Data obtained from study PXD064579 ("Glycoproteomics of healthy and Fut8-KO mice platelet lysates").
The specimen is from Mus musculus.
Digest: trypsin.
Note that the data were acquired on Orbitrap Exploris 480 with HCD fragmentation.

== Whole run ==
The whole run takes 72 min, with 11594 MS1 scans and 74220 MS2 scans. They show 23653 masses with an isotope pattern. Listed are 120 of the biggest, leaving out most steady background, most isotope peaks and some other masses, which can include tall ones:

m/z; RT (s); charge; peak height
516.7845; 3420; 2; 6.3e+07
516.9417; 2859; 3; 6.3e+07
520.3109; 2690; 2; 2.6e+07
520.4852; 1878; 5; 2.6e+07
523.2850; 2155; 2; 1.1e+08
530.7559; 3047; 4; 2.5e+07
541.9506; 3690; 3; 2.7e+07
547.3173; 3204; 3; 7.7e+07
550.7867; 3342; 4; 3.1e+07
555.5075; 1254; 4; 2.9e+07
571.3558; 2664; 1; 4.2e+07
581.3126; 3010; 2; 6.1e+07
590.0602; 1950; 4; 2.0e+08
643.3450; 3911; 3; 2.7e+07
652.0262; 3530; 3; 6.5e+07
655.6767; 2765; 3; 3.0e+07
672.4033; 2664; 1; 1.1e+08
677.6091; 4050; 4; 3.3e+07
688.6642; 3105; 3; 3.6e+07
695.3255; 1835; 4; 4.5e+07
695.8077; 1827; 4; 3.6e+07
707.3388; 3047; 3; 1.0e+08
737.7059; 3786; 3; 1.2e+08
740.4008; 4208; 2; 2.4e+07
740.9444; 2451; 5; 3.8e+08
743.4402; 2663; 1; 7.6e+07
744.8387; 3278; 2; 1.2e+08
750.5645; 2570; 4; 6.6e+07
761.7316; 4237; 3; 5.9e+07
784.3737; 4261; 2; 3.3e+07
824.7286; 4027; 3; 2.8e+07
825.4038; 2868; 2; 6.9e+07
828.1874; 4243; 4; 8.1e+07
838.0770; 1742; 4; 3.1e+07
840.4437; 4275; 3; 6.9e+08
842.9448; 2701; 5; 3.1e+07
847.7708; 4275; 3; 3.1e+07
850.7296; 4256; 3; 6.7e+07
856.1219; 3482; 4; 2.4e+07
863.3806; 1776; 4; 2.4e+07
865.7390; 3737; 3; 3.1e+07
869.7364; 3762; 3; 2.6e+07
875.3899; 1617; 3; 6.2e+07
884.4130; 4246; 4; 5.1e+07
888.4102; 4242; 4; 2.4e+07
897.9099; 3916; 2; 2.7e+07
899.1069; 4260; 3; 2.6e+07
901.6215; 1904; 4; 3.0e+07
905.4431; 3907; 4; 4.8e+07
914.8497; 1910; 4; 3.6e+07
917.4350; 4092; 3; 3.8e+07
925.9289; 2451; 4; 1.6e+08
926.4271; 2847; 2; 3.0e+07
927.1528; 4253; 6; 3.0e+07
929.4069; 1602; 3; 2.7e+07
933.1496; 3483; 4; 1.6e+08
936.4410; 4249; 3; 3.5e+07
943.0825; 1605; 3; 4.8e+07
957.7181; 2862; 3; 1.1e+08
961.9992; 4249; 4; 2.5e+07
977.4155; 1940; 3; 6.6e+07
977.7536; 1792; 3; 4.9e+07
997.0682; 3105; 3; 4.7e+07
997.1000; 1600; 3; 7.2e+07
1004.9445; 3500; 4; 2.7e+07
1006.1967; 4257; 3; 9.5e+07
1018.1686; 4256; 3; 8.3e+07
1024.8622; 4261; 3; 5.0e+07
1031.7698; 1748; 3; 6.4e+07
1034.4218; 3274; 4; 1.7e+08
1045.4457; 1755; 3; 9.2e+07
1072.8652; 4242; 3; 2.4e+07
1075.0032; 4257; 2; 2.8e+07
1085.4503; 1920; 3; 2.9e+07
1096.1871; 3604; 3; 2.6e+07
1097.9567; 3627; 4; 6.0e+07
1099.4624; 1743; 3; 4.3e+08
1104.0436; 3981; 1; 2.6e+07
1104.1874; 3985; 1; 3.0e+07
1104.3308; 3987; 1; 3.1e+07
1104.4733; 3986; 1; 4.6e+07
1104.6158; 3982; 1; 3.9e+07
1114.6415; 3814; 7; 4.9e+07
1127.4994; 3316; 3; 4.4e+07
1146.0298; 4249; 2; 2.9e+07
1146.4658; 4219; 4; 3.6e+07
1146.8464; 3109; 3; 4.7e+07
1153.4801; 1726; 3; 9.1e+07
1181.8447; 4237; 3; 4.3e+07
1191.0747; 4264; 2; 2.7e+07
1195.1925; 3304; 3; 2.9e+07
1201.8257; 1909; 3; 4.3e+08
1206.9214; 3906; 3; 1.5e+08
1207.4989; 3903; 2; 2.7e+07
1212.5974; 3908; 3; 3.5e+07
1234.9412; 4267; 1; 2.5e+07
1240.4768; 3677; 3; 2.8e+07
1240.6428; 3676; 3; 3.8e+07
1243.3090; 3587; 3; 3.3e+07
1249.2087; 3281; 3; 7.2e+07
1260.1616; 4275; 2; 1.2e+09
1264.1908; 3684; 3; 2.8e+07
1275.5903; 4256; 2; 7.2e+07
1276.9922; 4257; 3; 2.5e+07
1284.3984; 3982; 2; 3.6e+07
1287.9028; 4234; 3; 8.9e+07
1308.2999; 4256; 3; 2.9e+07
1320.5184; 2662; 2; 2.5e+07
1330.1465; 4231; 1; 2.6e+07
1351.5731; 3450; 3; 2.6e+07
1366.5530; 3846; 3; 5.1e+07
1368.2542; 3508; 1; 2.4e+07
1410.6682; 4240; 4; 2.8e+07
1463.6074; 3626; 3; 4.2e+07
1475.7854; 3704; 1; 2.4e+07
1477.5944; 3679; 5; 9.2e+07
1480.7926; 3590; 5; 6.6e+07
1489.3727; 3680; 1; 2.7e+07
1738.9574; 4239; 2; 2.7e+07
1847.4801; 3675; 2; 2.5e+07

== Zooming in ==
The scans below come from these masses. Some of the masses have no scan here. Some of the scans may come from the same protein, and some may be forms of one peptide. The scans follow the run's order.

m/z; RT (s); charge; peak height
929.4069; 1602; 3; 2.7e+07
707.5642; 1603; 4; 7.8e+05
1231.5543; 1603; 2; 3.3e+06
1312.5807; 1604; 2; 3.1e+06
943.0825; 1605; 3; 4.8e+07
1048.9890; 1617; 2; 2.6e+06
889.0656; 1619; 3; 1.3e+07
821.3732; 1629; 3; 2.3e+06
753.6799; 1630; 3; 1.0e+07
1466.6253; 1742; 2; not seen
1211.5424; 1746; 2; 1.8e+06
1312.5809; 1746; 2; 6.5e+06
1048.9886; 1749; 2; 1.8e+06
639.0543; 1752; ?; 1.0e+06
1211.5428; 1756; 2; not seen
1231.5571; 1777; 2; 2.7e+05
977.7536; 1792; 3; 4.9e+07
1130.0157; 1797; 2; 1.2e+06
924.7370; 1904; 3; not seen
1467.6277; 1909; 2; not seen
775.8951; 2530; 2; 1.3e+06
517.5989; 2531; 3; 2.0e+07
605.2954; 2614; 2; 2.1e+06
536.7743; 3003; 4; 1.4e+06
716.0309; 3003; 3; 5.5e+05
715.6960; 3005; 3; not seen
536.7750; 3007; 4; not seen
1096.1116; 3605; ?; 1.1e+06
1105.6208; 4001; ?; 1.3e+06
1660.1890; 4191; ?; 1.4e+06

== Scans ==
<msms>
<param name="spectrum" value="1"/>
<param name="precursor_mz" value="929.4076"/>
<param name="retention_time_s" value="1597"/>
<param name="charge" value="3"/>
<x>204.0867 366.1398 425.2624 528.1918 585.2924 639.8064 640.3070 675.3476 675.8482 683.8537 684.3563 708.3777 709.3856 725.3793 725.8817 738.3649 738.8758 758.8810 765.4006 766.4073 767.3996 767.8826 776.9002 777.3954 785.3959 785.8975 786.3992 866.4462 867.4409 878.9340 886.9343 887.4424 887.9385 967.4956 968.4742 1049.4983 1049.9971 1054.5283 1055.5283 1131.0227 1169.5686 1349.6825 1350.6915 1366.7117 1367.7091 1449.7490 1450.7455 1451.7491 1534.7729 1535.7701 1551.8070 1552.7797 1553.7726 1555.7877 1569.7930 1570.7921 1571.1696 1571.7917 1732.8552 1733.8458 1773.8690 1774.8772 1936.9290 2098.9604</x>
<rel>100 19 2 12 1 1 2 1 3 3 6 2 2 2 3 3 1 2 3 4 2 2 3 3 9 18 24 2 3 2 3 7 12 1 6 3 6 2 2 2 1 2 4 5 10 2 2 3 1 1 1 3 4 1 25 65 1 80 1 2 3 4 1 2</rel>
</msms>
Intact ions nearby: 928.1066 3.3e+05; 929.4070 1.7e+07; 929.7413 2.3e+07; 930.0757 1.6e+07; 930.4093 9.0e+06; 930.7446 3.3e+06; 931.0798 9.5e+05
Fragment annotation: HexNAc at 204.0867; Y1 at 1569.7930; HexHexNAc at 366.1398; Hex2HexNAc at 528.1918; Y1++ at 785.3959; Y0 at 1366.7117; y7 at 765.4006; Y0++ at 683.8537; Y2++ at 886.9343; y3 at 425.2624; y8 at 866.4462; y6 at 708.3777; y10 at 1054.5283; y9 at 967.4956; b6-NH3 at 585.2924
Top candidate: VVN[Glycan:HexNAc3Hex5]STTGPGEHLR
Probability correct: 0.90
Other contenders: n/a

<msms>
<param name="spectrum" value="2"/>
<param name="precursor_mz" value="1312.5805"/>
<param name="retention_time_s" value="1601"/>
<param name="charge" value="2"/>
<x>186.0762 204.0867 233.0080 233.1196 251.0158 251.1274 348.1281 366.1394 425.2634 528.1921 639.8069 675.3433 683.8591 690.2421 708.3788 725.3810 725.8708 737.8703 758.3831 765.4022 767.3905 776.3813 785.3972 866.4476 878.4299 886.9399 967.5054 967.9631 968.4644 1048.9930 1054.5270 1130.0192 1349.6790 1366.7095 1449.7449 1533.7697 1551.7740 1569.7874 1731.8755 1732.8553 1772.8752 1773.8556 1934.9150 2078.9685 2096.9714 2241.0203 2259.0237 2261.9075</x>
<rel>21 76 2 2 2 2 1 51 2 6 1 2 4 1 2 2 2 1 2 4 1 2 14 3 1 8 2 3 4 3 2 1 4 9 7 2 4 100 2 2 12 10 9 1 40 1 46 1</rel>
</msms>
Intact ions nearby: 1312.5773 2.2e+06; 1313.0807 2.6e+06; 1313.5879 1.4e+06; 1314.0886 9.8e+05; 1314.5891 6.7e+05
Fragment annotation: Y1 at 1569.7874; HexNAc at 204.0867; HexHexNAc at 366.1394; Y5 at 2259.0237; Y4 at 2096.9714; HexNAc-H2O at 186.0762; Y1++ at 785.3972; Y2 at 1772.8752; Y0 at 1366.7095; Y3 at 1934.9150; Y2++ at 886.9399; Hex2HexNAc at 528.1921; Y3++ iso1 at 968.4644; Y0++ at 683.8591; y7 at 765.4022; Y4++ at 1048.9930; Y3++ at 967.9631; y8 at 866.4476; y10 at 1054.5270; y3 at 425.2634; y6 at 708.3788; y9 at 967.5054; Y5++ at 1130.0192
Top candidate: VVN[Glycan:HexNAc3Hex4]STTGPGEHLR
Probability correct: 0.90
Other contenders: n/a

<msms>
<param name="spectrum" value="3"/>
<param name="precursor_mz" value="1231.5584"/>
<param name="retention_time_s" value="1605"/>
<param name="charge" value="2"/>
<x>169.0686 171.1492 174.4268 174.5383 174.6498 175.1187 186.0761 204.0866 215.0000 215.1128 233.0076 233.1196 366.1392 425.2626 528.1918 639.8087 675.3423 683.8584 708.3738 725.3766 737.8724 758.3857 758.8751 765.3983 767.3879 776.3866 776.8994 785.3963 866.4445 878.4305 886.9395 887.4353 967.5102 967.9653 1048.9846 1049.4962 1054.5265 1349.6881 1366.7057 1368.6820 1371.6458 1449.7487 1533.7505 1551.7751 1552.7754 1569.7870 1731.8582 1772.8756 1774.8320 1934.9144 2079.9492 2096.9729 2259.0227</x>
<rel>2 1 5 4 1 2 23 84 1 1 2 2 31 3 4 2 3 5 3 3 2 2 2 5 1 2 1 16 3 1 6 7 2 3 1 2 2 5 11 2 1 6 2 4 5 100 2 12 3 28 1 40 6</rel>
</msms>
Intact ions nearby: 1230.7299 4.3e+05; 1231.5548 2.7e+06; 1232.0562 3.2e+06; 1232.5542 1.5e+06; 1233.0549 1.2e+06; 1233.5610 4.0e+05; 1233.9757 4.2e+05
Fragment annotation: Y1 at 1569.7870; HexNAc at 204.0866; Y4 at 2096.9729; HexHexNAc at 366.1392; Y3 at 1934.9144; HexNAc-H2O at 186.0761; Y1++ at 785.3963; Y2 at 1772.8756; Y0 at 1366.7057; Y2++ iso1 at 887.4353; Y2++ at 886.9395; Y5 at 2259.0227; y7 at 765.3983; Y0++ at 683.8584; Hex2HexNAc at 528.1918; Y3++ at 967.9653; y8 at 866.4445; y3 at 425.2626; y6 at 708.3738; y10 at 1054.5265; y1 at 175.1187; a2 at 171.1492; Y4++ at 1048.9846
Top candidate: VVN[Glycan:HexNAc3Hex3]STTGPGEHLR
Probability correct: 0.90
Other contenders: n/a

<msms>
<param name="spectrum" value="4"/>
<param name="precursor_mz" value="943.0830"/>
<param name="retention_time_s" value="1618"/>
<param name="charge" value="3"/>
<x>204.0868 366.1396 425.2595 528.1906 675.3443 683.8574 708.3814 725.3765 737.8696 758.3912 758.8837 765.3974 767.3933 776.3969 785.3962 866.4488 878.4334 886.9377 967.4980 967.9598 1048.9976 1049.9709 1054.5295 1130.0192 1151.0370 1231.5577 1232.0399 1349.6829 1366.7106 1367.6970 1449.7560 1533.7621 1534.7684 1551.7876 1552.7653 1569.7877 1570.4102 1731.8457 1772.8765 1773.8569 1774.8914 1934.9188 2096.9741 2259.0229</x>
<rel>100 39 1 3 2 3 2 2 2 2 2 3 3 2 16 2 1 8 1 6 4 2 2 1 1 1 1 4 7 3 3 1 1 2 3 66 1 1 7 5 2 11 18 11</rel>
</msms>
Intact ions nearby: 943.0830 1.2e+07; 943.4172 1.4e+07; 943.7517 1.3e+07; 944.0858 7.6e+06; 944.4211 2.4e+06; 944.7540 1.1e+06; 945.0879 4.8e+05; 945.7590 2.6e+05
Fragment annotation: HexNAc at 204.0868; Y1 at 1569.7877; HexHexNAc at 366.1396; Y4 at 2096.9741; Y1++ at 785.3962; Y5 at 2259.0229; Y3 at 1934.9188; Y2++ at 886.9377; Y2 at 1772.8765; Y0 at 1366.7106; Y3++ at 967.9598; Y4++ at 1048.9976; Y0++ at 683.8574; Hex2HexNAc at 528.1906; y7 at 765.3974; y6 at 708.3814; y8 at 866.4488; y10 at 1054.5295; y9 at 967.4980; y3 at 425.2595; Y5++ at 1130.0192
Top candidate: VVN[Glycan:HexNAc4Hex4]STTGPGEHLR
Probability correct: 0.90
Other contenders: n/a

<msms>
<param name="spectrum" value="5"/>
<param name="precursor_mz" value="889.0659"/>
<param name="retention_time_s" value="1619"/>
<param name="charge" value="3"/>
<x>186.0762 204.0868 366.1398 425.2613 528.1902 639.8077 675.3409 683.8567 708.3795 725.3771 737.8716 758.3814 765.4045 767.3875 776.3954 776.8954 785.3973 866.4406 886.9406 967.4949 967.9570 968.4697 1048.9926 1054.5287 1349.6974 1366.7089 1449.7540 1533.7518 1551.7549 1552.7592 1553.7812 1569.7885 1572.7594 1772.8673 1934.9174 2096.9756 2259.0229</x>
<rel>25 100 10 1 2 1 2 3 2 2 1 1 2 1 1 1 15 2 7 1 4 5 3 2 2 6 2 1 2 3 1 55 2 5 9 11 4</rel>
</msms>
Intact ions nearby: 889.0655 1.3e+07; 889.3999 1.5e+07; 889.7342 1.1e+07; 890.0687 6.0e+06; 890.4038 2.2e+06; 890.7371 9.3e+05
Fragment annotation: HexNAc at 204.0868; Y1 at 1569.7885; HexNAc-H2O at 186.0762; Y1++ at 785.3973; Y4 at 2096.9756; HexHexNAc at 366.1398; Y3 at 1934.9174; Y2++ at 886.9406; Y0 at 1366.7089; Y2 at 1772.8673; Y5 at 2259.0229; Y3++ at 967.9570; Y4++ at 1048.9926; Y0++ at 683.8567; y7 at 765.4045; Hex2HexNAc at 528.1902; y8 at 866.4406; y10 at 1054.5287; y6 at 708.3795; y9 at 967.4949; y3 at 425.2613
Top candidate: VVN[Glycan:HexNAc4Hex3]STTGPGEHLR
Probability correct: 0.90
Other contenders: n/a

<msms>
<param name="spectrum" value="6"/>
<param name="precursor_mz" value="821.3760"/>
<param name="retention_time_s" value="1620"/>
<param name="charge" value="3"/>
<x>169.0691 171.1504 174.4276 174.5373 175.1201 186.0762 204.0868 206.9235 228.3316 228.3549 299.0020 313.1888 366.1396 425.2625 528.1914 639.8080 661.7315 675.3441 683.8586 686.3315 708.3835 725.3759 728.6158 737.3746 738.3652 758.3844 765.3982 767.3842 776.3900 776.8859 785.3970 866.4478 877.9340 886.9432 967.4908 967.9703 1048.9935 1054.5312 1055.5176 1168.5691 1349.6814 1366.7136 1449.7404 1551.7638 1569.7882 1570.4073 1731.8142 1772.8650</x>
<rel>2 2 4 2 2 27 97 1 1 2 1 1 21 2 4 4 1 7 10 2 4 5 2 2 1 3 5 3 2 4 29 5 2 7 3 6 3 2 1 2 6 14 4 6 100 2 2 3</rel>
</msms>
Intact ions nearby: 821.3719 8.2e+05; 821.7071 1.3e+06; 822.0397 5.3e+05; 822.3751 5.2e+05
Fragment annotation: Y1 at 1569.7882; HexNAc at 204.0868; Y1++ at 785.3970; HexNAc-H2O at 186.0762; HexHexNAc at 366.1396; Y0 at 1366.7136; Y0++ at 683.8586; Y2++ at 886.9432; Y3++ at 967.9703; y7 at 765.3982; y8 at 866.4478; Hex2HexNAc at 528.1914; y6 at 708.3835; Y2 at 1772.8650; y9 at 967.4908; Y4++ at 1048.9935; y10 at 1054.5312; y11 at 1168.5691; y3 at 425.2625; y1 at 175.1201; a2 at 171.1504; b8-H2O at 738.3652; b3 at 313.1888
Top candidate: VVN[Glycan:HexNAc3Hex3]STTGPGEHLR
Probability correct: 0.90
Other contenders: n/a

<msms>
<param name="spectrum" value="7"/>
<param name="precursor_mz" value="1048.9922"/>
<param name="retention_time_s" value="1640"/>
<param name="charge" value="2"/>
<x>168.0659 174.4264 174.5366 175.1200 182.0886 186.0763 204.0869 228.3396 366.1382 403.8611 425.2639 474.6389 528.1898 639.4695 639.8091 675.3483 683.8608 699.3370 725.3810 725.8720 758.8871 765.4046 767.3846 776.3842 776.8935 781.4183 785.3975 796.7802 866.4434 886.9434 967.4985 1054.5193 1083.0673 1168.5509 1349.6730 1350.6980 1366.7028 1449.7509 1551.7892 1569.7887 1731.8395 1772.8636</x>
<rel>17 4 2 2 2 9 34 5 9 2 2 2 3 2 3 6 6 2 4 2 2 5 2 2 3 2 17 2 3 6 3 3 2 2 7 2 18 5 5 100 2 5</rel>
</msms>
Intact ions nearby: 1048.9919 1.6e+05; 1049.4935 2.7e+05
Fragment annotation: Y1 at 1569.7887; HexNAc at 204.0869; Y0 at 1366.7028; HexNAc-2H2O at 168.0659; Y1++ at 785.3975; HexNAc-H2O at 186.0763; HexHexNAc at 366.1382; Y0++ at 683.8608; Y2++ at 886.9434; Y2 at 1772.8636; y7 at 765.4046; y8 at 866.4434; Hex2HexNAc at 528.1898; y10 at 1054.5193; y9 at 967.4985; y1 at 175.1200; y3 at 425.2639
Top candidate: VVN[Glycan:HexNAc2Hex2]STTGPGEHLR
Probability correct: 0.90
Other contenders: n/a

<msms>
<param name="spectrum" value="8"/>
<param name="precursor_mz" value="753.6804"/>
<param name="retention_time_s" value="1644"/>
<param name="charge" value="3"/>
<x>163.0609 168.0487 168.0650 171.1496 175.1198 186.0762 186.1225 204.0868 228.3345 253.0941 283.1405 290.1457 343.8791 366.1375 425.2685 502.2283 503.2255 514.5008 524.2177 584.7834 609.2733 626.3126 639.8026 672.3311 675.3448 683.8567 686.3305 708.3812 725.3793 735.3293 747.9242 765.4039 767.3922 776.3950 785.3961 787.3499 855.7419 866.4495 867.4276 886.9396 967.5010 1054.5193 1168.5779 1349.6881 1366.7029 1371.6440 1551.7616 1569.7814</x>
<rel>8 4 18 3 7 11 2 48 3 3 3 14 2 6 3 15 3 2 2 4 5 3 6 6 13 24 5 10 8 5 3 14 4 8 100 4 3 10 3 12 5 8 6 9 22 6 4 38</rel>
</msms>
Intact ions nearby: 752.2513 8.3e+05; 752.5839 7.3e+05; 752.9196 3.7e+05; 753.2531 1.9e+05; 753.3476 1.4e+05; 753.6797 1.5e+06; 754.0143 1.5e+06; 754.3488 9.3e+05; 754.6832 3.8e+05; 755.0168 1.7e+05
Fragment annotation: Y1++ at 785.3961; HexNAc at 204.0868; Y1 at 1569.7814; Y0++ at 683.8567; Y0 at 1366.7029; HexNAc-2H2O at 168.0650; y7 at 765.4039; Y2++ at 886.9396; HexNAc-H2O at 186.0762; y6 at 708.3812; y8 at 866.4495; y1 at 175.1198; HexHexNAc at 366.1375; y11 at 1168.5779; y9 at 967.5010; a2 at 171.1496; y3 at 425.2685
Top candidate: VVN[Glycan:HexNAc2Hex3]STTGPGEHLR
Probability correct: 0.90
Other contenders: n/a

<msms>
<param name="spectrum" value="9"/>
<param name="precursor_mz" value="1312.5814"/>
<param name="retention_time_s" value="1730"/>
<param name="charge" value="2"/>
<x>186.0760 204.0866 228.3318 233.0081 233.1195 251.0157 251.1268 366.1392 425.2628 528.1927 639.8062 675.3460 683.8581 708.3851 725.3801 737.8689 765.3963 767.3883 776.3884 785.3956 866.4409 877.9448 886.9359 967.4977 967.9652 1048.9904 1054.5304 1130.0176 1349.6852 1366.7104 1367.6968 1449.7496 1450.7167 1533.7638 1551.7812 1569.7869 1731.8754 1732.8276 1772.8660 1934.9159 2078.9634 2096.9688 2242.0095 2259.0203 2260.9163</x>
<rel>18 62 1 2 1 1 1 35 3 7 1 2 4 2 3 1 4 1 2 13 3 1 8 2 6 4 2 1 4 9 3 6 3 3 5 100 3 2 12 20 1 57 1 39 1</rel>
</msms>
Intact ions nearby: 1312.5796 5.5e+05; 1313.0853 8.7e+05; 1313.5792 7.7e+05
Fragment annotation: Y1 at 1569.7869; HexNAc at 204.0866; Y4 at 2096.9688; Y5 at 2259.0203; HexHexNAc at 366.1392; Y3 at 1934.9159; HexNAc-H2O at 186.0760; Y1++ at 785.3956; Y2 at 1772.8660; Y0 at 1366.7104; Y2++ at 886.9359; Hex2HexNAc at 528.1927; Y3++ at 967.9652; Y0++ at 683.8581; y7 at 765.3963; Y4++ at 1048.9904; y8 at 866.4409; y3 at 425.2628; y6 at 708.3851; y10 at 1054.5304; y9 at 967.4977; Y5++ at 1130.0176
Top candidate: VVN[Glycan:HexNAc3Hex4]STTGPGEHLR
Probability correct: 0.90
Other contenders: n/a

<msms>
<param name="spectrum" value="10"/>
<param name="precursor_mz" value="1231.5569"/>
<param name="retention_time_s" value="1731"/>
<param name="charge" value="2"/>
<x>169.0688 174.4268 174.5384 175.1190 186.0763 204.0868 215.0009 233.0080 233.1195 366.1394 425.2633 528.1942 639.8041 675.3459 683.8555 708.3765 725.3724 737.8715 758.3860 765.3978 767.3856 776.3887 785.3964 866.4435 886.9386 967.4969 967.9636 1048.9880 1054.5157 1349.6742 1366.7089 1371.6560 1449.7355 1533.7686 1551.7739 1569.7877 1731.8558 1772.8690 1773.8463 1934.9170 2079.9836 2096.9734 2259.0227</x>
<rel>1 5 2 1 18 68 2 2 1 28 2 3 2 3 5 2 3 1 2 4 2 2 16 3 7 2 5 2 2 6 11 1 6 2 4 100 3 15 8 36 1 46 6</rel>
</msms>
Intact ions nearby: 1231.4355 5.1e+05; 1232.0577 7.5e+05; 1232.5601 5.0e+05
Fragment annotation: Y1 at 1569.7877; HexNAc at 204.0868; Y4 at 2096.9734; Y3 at 1934.9170; HexHexNAc at 366.1394; HexNAc-H2O at 186.0763; Y1++ at 785.3964; Y2 at 1772.8690; Y0 at 1366.7089; Y2++ at 886.9386; Y5 at 2259.0227; Y0++ at 683.8555; Y3++ at 967.9636; y7 at 765.3978; y8 at 866.4435; Hex2HexNAc at 528.1942; y6 at 708.3765; y10 at 1054.5157; y9 at 967.4969; Y4++ at 1048.9880; y3 at 425.2633; y1 at 175.1190
Top candidate: VVN[Glycan:HexNAc3Hex3]STTGPGEHLR
Probability correct: 0.90
Other contenders: n/a

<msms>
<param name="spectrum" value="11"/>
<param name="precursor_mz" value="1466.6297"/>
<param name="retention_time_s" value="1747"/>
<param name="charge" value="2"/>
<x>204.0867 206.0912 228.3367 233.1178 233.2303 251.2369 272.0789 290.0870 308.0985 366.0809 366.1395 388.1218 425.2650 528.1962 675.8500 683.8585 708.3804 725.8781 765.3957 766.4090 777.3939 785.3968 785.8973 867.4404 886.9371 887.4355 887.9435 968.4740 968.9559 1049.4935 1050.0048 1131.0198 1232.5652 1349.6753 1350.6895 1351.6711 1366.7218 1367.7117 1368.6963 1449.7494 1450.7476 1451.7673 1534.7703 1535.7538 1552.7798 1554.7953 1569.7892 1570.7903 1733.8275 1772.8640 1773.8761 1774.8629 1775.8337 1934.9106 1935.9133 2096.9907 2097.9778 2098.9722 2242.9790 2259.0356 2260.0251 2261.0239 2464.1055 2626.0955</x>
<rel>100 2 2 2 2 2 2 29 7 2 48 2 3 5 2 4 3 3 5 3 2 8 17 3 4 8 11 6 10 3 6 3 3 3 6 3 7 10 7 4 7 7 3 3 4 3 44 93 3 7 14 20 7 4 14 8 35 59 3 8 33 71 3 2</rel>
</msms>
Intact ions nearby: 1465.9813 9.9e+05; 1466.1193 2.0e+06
Fragment annotation: HexNAc at 204.0867; Y1 iso1 at 1570.7903; Y5 iso2 at 2261.0239; Y4 iso2 at 2098.9722; HexHexNAc at 366.1395; Y1 at 1569.7892; Y4 iso1 at 2097.9778; Y5 iso1 at 2260.0251; NeuGc-H2O at 290.0870; Y1++ iso1 at 785.8973; Y3 iso1 at 1935.9133; Y2 iso1 at 1773.8761; Y2++ iso2 at 887.9435; Y5 at 2259.0356; Y4 at 2096.9907; Y2++ iso1 at 887.4355; Y1++ at 785.3968; NeuGc at 308.0985; Y2 at 1772.8640; Y0 at 1366.7218; Hex2HexNAc at 528.1962; y7 at 765.3957; Y3 at 1934.9106; Y0++ at 683.8585; Y2++ at 886.9371; y3 at 425.2650; y6 at 708.3804
Top candidate: VVN[Glycan:HexNAc3Hex4NeuGc1]STTGPGEHLR as its M+1 isotope
Probability correct: 0.90
Other contenders: n/a

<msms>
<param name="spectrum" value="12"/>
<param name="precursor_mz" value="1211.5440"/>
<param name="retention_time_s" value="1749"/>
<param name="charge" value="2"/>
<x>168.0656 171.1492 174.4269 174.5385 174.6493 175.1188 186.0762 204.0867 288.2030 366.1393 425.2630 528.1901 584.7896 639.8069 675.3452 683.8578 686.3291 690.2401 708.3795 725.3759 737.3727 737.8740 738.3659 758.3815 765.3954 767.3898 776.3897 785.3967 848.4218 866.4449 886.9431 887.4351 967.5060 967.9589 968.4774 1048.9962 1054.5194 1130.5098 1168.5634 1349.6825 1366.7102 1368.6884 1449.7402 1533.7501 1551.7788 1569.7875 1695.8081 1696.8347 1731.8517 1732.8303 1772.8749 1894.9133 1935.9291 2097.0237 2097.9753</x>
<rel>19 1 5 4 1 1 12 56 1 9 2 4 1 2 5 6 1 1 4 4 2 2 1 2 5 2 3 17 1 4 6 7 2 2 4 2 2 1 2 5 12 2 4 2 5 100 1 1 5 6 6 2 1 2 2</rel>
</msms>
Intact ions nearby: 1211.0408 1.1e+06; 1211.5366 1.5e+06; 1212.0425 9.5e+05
Fragment annotation: Y1 at 1569.7875; HexNAc at 204.0867; HexNAc-2H2O at 168.0656; Y1++ at 785.3967; Y0 at 1366.7102; HexNAc-H2O at 186.0762; HexHexNAc at 366.1393; Y0++ at 683.8578; Y2 at 1772.8749; Y2++ at 886.9431; y7 at 765.3954; Hex2HexNAc at 528.1901; y8 at 866.4449; y6 at 708.3795; Y3++ at 967.9589; y10 at 1054.5194; Y4++ at 1048.9962; y3 at 425.2630; y9 at 967.5060; y11 at 1168.5634; y1 at 175.1188; y8-H2O at 848.4218; y11++ at 584.7896; b8-H2O at 738.3659; y2 at 288.2030; a2 at 171.1492
Top candidate: VVN[Glycan:HexNAc2Hex4]STTGPGEHLR as its M+1 isotope
Probability correct: 0.90
Other contenders: n/a

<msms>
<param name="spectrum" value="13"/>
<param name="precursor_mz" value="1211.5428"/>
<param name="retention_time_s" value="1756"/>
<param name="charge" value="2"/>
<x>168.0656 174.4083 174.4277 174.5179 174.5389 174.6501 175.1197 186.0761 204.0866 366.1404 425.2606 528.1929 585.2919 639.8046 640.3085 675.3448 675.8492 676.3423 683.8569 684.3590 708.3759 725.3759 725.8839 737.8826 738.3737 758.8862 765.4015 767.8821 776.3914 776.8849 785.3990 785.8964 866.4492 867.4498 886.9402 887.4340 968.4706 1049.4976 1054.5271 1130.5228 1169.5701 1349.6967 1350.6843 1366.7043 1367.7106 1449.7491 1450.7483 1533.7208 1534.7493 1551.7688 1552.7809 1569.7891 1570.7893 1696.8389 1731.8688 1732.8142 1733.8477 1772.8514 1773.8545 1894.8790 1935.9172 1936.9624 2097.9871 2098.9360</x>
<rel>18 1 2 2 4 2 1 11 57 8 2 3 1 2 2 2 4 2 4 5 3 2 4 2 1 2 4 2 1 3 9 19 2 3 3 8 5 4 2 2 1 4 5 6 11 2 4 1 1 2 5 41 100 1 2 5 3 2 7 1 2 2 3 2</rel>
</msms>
Fragment annotation: Y1 iso1 at 1570.7893; HexNAc at 204.0866; Y1 at 1569.7891; Y1++ iso1 at 785.8964; HexNAc-2H2O at 168.0656; HexNAc-H2O at 186.0761; Y0 iso1 at 1367.7106; Y1++ at 785.3990; HexHexNAc at 366.1404; Y2++ iso1 at 887.4340; Y2 iso1 at 1773.8545; Y0 at 1366.7043; Y0++ iso1 at 684.3590; y7 at 765.4015; Y0++ at 683.8569; Hex2HexNAc at 528.1929; Y2++ at 886.9402; y6 at 708.3759; y8 iso1 at 867.4498; y3 at 425.2606; y10 at 1054.5271; y8 at 866.4492; Y2 at 1772.8514; y1 at 175.1197; b6-NH3 at 585.2919; b8-H2O at 738.3737
Top candidate: VVN[Glycan:HexNAc2Hex4]STTGPGEHLR as its M+1 isotope
Probability correct: 0.90
Other contenders: n/a

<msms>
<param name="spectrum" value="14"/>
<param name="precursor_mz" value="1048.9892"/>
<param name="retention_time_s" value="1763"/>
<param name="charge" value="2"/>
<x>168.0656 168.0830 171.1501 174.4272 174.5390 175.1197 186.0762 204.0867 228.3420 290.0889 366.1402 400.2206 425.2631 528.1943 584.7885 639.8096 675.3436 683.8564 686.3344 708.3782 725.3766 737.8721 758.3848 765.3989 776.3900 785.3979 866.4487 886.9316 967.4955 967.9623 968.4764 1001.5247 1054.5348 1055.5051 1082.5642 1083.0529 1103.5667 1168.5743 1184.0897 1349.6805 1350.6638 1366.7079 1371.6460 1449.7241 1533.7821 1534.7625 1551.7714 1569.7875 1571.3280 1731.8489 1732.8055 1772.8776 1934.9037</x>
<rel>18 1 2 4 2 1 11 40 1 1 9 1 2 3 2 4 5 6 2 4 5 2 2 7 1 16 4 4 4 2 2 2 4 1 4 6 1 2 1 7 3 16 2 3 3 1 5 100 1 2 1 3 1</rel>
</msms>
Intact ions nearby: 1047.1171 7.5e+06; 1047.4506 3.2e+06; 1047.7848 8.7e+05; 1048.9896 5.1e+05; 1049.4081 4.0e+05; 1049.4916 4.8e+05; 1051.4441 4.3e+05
Fragment annotation: Y1 at 1569.7875; HexNAc at 204.0867; HexNAc-2H2O at 168.0656; Y0 at 1366.7079; Y1++ at 785.3979; HexNAc-H2O at 186.0762; HexHexNAc at 366.1402; y7 at 765.3989; Y0++ at 683.8564; y8 at 866.4487; y6 at 708.3782; Y2++ at 886.9316; y10 at 1054.5348; y9 at 967.4955; Y2 at 1772.8776; Hex2HexNAc at 528.1943; Y3++ at 967.9623; y11 at 1168.5743; y11++ at 584.7885; y3 at 425.2631; a2 at 171.1501; y1 at 175.1197; b4 at 400.2206; Y3 at 1934.9037
Top candidate: VVN[Glycan:HexNAc2Hex2]STTGPGEHLR
Probability correct: 0.90
Other contenders: n/a

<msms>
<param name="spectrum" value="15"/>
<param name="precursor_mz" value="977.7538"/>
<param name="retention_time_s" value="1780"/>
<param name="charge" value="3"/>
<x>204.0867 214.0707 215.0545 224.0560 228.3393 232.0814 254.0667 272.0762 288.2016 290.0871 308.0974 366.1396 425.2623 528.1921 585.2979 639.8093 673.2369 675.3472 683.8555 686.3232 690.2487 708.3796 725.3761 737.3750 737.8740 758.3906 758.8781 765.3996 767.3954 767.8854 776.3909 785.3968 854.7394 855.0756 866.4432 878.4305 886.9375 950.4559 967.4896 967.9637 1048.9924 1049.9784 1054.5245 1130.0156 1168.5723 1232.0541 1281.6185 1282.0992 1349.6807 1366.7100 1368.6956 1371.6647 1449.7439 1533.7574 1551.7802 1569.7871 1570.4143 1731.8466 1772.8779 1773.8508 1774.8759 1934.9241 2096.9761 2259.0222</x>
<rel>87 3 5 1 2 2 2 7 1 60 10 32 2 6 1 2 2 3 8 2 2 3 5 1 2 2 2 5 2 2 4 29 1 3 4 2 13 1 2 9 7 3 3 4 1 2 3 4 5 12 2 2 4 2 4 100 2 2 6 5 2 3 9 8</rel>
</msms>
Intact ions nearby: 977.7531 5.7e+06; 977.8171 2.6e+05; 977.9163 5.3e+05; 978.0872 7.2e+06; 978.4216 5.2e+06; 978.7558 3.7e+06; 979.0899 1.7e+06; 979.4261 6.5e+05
Fragment annotation: Y1 at 1569.7871; HexNAc at 204.0867; NeuGc-H2O at 290.0871; HexHexNAc at 366.1396; Y1++ at 785.3968; Y2++ at 886.9375; Y0 at 1366.7100; NeuGc at 308.0974; Y4 at 2096.9761; Y3++ at 967.9637; Y5 at 2259.0222; Y0++ at 683.8555; Y4++ at 1048.9924; Y2 at 1772.8779; Hex2HexNAc at 528.1921; y7 at 765.3996; Y5++ at 1130.0156; y8 at 866.4432; y6 at 708.3796; Y3 at 1934.9241; y10 at 1054.5245; y9 at 967.4896; y3 at 425.2623; y11 at 1168.5723; y9-NH3 at 950.4559; b6-NH3 at 585.2979; y2 at 288.2016
Top candidate: VVN[Glycan:HexNAc3Hex4NeuGc1]STTGPGEHLR
Probability correct: 0.90
Other contenders: n/a

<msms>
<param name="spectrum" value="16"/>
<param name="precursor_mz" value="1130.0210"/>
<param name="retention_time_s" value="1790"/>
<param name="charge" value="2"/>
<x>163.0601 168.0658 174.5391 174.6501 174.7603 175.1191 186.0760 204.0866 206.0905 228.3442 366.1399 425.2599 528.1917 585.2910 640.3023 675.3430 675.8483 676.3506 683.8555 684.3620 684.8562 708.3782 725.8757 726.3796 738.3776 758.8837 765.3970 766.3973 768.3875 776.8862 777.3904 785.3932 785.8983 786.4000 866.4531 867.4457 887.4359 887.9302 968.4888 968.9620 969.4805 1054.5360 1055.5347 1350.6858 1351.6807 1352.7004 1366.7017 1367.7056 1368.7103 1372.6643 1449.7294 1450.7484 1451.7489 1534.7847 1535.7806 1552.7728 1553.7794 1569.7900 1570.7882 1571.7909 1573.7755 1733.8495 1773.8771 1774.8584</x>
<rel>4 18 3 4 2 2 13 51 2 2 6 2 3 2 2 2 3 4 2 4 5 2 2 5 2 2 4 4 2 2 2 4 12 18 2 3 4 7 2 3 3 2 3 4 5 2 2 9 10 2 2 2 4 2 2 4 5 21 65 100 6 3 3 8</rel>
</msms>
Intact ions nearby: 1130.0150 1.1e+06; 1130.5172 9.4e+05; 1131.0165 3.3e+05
Fragment annotation: HexNAc at 204.0866; Y1 at 1569.7900; HexNAc-2H2O at 168.0658; HexNAc-H2O at 186.0760; HexHexNAc at 366.1399; Y1++ at 785.3932; Y0++ iso1 at 684.3620; y7 at 765.3970; Hex2HexNAc at 528.1917; y6 at 708.3782; Y0++ at 683.8555; Y0 at 1366.7017; y8 at 866.4531; b8-H2O at 738.3776; b6-NH3 at 585.2910; y10 at 1054.5360; y3 at 425.2599; y1 at 175.1191
Top candidate: VVN[Glycan:HexNAc2Hex3]STTGPGEHLR
Probability correct: 0.90
Other contenders: n/a

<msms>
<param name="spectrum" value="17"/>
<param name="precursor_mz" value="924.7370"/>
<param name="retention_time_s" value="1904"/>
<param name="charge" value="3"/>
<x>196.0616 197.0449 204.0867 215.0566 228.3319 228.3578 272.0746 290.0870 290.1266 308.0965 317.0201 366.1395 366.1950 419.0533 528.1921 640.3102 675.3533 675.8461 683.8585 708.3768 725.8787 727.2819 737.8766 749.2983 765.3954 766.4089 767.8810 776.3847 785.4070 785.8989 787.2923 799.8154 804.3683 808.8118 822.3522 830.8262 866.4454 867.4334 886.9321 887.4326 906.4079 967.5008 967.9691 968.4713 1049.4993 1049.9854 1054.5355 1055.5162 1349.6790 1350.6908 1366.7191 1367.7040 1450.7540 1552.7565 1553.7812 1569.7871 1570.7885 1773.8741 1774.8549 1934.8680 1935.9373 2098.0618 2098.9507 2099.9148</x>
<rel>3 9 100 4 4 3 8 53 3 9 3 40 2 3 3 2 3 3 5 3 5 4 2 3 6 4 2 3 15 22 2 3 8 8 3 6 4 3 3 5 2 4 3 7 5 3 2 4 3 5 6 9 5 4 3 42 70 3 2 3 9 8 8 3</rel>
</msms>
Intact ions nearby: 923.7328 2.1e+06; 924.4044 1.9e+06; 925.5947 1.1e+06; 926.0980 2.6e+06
Fragment annotation: HexNAc at 204.0867; Y1 iso1 at 1570.7885; Y1 at 1569.7871; HexHexNAc at 366.1395; Y1++ at 785.4070; y7 at 765.3954; Y0 at 1366.7191; Y0++ at 683.8585; Y2++ iso1 at 887.4326; y8 at 866.4454; y9 at 967.5008; Y2++ at 886.9321; Hex2HexNAc at 528.1921; y6 at 708.3768; Y3++ at 967.9691; y10 at 1054.5355; Y2+Fuc+++ at 640.3102
Top candidate: VVNSTTGPGEHLR with an N-glycan of about 1403 Da, composition not settled, taking the precursor as the M+2 isotope peak
Probability correct: 0.90
Other contenders: n/a

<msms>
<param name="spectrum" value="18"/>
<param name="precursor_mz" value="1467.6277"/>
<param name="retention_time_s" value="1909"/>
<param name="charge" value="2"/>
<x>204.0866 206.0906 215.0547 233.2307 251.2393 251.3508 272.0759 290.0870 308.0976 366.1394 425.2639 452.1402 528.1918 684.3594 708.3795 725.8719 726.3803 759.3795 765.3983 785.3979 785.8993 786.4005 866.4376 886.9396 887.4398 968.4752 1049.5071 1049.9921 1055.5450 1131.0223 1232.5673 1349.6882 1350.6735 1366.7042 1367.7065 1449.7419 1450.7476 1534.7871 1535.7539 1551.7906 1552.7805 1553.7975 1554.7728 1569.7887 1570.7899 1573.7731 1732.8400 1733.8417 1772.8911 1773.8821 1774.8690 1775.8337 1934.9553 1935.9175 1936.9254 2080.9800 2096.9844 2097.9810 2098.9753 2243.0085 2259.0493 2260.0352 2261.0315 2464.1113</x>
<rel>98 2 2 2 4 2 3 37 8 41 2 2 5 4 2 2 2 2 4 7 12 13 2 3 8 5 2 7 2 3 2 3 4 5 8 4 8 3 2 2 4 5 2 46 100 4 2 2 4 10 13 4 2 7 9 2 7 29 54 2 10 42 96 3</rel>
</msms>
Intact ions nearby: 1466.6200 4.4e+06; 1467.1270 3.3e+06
Fragment annotation: HexNAc at 204.0866; Y1 at 1569.7887; HexHexNAc at 366.1394; Y1++ iso2 at 786.4005; Y1++ iso1 at 785.8993; Y5 at 2259.0493; Y0 iso1 at 1367.7065; Y4 at 2096.9844; Y1++ at 785.3979; Hex2HexNAc at 528.1918; Y0 at 1366.7042; Y2 at 1772.8911; y7 at 765.3983; Y2++ at 886.9396; y3 at 425.2639; Y3 at 1934.9553; y8 at 866.4376; y6 at 708.3795
Top candidate: VVNSTTGPGEHLR carrying about 1566 Da of N-glycan of unsettled composition, taking the precursor as the M+2 isotope peak
Probability correct: 0.90
Other contenders: n/a

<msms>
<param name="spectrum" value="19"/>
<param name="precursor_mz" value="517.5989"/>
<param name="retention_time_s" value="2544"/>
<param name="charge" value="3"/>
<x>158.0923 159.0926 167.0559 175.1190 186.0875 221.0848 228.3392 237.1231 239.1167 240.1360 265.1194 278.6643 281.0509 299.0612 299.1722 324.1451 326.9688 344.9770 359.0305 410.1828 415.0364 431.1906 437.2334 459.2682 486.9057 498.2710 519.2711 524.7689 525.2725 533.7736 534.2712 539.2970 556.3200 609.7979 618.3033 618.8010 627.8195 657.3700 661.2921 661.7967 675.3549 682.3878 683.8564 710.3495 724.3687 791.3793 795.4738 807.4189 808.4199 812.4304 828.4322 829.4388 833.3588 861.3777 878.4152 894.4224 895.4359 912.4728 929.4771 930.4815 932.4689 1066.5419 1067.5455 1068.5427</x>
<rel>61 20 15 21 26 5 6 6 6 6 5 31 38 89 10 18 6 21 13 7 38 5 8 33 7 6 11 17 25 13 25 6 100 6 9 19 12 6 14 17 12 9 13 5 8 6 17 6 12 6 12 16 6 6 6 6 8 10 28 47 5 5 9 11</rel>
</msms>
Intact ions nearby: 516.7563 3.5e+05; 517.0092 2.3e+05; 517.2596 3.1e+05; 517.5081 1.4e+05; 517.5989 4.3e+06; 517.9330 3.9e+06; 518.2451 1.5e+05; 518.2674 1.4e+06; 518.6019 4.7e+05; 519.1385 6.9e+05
Fragment annotation: y5 at 556.3200; a2 at 158.0923; y4 at 459.2682; y5++ at 278.6643; y9 at 929.4771; b2 at 186.0875; y1 at 175.1190; Imm-W at 159.0926; y10-H2O++ at 524.7689; y10++ at 533.7736; y8 at 828.4322; b3 at 299.1722; y11-NH3++ at 618.3033; internal-LWH at 437.2334; y6 at 657.3700; y5-NH3 at 539.2970; b8 at 894.4224; y10 at 1066.5419
Top candidate: NALWHTGNTPGQVR
Probability correct: 0.99
Other contenders: n/a

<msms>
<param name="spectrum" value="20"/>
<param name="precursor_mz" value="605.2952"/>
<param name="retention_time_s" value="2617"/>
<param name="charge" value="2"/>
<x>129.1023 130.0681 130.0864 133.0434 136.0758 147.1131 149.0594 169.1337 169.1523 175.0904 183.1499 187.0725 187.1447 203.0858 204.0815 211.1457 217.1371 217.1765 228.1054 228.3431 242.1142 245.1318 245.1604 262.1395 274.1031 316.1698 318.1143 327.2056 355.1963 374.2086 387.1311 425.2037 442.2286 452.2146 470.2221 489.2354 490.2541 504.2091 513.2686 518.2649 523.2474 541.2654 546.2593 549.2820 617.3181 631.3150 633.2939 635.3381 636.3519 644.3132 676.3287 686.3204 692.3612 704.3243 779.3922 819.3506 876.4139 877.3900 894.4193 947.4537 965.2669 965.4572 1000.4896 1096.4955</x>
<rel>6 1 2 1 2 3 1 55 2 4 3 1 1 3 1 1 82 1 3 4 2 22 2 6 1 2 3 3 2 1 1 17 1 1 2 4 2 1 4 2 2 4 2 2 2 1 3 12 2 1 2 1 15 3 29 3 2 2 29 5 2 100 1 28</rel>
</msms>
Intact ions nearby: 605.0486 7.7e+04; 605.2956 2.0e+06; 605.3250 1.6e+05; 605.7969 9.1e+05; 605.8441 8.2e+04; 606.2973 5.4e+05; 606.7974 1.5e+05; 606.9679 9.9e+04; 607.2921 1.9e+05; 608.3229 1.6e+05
Fragment annotation: y9 at 965.4572; a2 at 217.1371; y7 at 779.3922; y8 at 894.4193; y10 at 1096.4955; b2 at 245.1318; y3 at 425.2037; y6 at 692.3612; y5 at 635.3381; y1-H2O at 129.1023; y2 at 262.1395; y9-H2O at 947.4537; internal-MA-CO at 175.0904; internal-PIYD at 489.2354; internal-MAD at 318.1143; internal-PI-CO at 183.1499; internal-MA at 203.0858; y1 at 147.1131; b3 at 316.1698; y8-NH3 at 877.3900; internal-SGPI at 355.1963; Imm-Y at 136.0758; y1-NH3 at 130.0864; y8-H2O at 876.4139; internal-SGP at 242.1142; internal-PI at 211.1457; internal-AD at 187.0725; internal-ADS at 274.1031; internal-PIY at 374.2086
Top candidate: IMADSGPIYDK
Probability correct: 0.99
Other contenders: n/a

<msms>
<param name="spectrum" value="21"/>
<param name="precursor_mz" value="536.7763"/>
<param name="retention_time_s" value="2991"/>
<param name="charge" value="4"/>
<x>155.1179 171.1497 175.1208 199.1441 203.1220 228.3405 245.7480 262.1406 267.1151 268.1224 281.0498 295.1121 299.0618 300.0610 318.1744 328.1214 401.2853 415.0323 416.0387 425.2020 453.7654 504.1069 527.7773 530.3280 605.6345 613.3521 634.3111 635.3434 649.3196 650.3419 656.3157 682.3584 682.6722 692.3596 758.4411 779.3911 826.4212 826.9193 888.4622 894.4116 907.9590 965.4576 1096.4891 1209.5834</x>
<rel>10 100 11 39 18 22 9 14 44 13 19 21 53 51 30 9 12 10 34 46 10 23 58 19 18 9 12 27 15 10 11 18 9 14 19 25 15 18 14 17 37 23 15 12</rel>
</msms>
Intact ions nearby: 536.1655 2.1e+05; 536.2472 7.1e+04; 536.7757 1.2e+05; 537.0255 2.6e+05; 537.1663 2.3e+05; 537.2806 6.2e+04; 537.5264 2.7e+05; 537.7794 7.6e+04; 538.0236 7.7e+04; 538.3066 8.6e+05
Against scan 20, this peptide measures about 934.50 Da heavier. Shared peaks include scan 20's y2, y3, y5, y6, y7, y8, y9 and y10.
Fragment annotation: a2 at 171.1497; y3 at 425.2020; internal-MY-CO at 267.1151; b2 at 199.1441; y16++ at 907.9590; y5++ at 318.1744; y5 at 635.3434; y7 at 779.3911; y9 at 965.4576; internal-MY at 295.1121; y16+++ at 605.6345; y15++ iso1 at 826.9193; y8 at 894.4116; y17+++ at 649.3196; y10 at 1096.4891; y15++ at 826.4212; y6 at 692.3596; y2 at 262.1406; y11 at 1209.5834
Top candidate: VVMYEGKKIMADSGPIYDK
Probability correct: 0.99
Other contenders: n/a

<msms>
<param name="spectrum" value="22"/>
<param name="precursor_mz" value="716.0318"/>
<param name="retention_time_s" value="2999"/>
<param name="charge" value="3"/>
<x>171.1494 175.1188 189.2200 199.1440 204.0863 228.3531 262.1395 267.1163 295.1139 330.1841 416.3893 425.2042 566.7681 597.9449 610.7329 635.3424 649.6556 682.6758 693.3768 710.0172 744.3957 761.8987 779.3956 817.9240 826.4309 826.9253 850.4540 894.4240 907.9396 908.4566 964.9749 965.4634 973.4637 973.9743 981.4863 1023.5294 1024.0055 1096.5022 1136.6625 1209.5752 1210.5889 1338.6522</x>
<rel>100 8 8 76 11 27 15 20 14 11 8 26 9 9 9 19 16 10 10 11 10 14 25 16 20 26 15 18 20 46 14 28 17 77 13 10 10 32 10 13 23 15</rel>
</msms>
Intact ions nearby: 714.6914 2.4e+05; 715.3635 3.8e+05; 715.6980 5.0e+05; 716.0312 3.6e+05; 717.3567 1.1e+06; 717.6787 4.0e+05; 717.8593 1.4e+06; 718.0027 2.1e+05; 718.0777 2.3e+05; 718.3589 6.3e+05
Fragment annotation: a2 at 171.1494; b2 at 199.1440; y10 at 1096.5022; y9 at 965.4634; y3 at 425.2042; y15++ iso1 at 826.9253; y7 at 779.3956; y11 iso1 at 1210.5889; y16++ at 907.9396; y15++ at 826.4309; internal-MY-CO at 267.1163; y5 at 635.3424; y8 at 894.4240; y17++ at 973.4637; y15-NH3++ at 817.9240; y2 at 262.1395; y17-NH3++ at 964.9749; internal-MY at 295.1139; y14++ at 761.8987; y11 at 1209.5752; b3 at 330.1841
Top candidate: VVMYEGKKIMADSGPIYDK as its M+2 isotope
Probability correct: 0.99
Other contenders: n/a

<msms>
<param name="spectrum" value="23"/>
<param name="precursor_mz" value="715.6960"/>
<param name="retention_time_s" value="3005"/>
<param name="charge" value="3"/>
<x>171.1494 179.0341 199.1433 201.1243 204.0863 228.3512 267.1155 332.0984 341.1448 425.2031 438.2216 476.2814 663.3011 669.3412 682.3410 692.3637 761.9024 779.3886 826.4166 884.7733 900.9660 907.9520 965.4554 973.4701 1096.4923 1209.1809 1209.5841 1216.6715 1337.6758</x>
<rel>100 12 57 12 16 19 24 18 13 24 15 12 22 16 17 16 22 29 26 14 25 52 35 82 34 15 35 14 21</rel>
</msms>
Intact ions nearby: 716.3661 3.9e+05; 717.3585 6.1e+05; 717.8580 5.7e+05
Fragment annotation: a2 at 171.1494; y17++ at 973.4701; b2 at 199.1433; y16++ at 907.9520; y9 at 965.4554; y11 at 1209.5841; y10 at 1096.4923; y7 at 779.3886; y15++ at 826.4166; y3 at 425.2031; y14++ at 761.9024; y12 at 1337.6758; y18+++ at 682.3410; y6 at 692.3637; y12++ at 669.3412
Top candidate: VVMYEGKKIMADSGPIYDK as its M+1 isotope
Probability correct: 0.99
Other contenders: n/a

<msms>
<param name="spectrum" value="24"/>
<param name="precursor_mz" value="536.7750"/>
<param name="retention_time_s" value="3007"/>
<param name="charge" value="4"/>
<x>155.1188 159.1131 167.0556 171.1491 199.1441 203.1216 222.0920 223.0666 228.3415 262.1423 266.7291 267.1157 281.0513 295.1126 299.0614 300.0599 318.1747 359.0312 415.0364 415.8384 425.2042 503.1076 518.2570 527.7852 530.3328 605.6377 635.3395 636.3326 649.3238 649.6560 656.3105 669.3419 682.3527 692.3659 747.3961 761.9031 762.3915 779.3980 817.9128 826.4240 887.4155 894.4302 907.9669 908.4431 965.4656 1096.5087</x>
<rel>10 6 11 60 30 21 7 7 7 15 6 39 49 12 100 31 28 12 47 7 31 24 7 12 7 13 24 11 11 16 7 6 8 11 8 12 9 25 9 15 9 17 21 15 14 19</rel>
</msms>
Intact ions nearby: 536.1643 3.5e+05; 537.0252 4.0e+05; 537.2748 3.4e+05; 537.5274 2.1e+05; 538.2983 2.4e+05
Same precursor as scan 21 and at about the same time. The peaks in common include that scan's y7, y8, y9, y10, y15++, y16++, y16+++ and y17+++.
Fragment annotation: a2 at 171.1491; internal-MY-CO at 267.1157; y3 at 425.2042; b2 at 199.1441; y5++ at 318.1747; y7 at 779.3980; y5 at 635.3395; y16++ at 907.9669; y10 at 1096.5087; y8 at 894.4302; y17+++ iso1 at 649.6560; y2 at 262.1423; y15++ at 826.4240; y9 at 965.4656; y16+++ at 605.6377; y14++ at 761.9031; internal-MY at 295.1126; y17+++ at 649.3238; y6 at 692.3659; y15-NH3++ at 817.9128; y18+++ at 682.3527; y12++ at 669.3419
Top candidate: VVMYEGKKIMADSGPIYDK
Probability correct: 0.99
Other contenders: n/a

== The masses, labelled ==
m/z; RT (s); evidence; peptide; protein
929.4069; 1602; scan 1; VVN[Glycan:HexNAc3Hex5]STTGPGEHLR; Thbs1
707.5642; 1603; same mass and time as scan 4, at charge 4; VVN[Glycan:HexNAc4Hex4]STTGPGEHLR; Thbs1
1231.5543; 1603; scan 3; VVN[Glycan:HexNAc3Hex3]STTGPGEHLR; Thbs1
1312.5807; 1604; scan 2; VVN[Glycan:HexNAc3Hex4]STTGPGEHLR; Thbs1
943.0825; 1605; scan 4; VVN[Glycan:HexNAc4Hex4]STTGPGEHLR; Thbs1
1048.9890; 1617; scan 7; VVN[Glycan:HexNAc2Hex2]STTGPGEHLR; Thbs1
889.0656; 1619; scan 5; VVN[Glycan:HexNAc4Hex3]STTGPGEHLR; Thbs1
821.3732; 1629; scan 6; VVN[Glycan:HexNAc3Hex3]STTGPGEHLR; Thbs1
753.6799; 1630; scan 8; VVN[Glycan:HexNAc2Hex3]STTGPGEHLR; Thbs1
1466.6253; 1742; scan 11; VVN[Glycan:HexNAc3Hex4NeuGc1]STTGPGEHLR as its M+1 isotope; Thbs1
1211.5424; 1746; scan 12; VVN[Glycan:HexNAc2Hex4]STTGPGEHLR as its M+1 isotope; Thbs1
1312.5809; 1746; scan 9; VVN[Glycan:HexNAc3Hex4]STTGPGEHLR; Thbs1
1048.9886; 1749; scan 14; VVN[Glycan:HexNAc2Hex2]STTGPGEHLR; Thbs1
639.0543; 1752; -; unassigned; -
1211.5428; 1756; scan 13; VVN[Glycan:HexNAc2Hex4]STTGPGEHLR as its M+1 isotope; Thbs1
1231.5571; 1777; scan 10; VVN[Glycan:HexNAc3Hex3]STTGPGEHLR; Thbs1
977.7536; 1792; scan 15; VVN[Glycan:HexNAc3Hex4NeuGc1]STTGPGEHLR; Thbs1
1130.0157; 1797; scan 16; VVN[Glycan:HexNAc2Hex3]STTGPGEHLR; Thbs1
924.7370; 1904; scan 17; VVNSTTGPGEHLR with an N-glycan of about 1403 Da, composition not settled, taking the precursor as the M+2 isotope peak; Thbs1
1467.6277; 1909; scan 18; VVNSTTGPGEHLR with an N-glycan of about 1566 Da, composition not settled, taking the precursor as the M+2 isotope peak; Thbs1
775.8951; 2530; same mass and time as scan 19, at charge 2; NALWHTGNTPGQVR; Thbs1
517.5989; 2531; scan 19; NALWHTGNTPGQVR; Thbs1
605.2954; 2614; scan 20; IMADSGPIYDK; Thbs1
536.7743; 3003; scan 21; VVMYEGKKIMADSGPIYDK; Thbs1
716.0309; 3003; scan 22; VVMYEGKKIMADSGPIYDK as its M+2 isotope; Thbs1
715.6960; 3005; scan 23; VVMYEGKKIMADSGPIYDK as its M+1 isotope; Thbs1
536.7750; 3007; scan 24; VVMYEGKKIMADSGPIYDK; Thbs1
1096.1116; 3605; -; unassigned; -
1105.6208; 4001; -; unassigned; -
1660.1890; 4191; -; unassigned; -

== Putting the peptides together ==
- Scans 1, 2, 3, 4, 5, 6, 7, 8, 9, 10, 11, 12, 13, 14, 15, 16, 17, 18, 19, 20, 21, 22, 23 and 24: 4 peptides of Thrombospondin-1 (Thbs1, P35441). These scans cover residues 1065-1091 and 1123-1141 of its 1170 residues.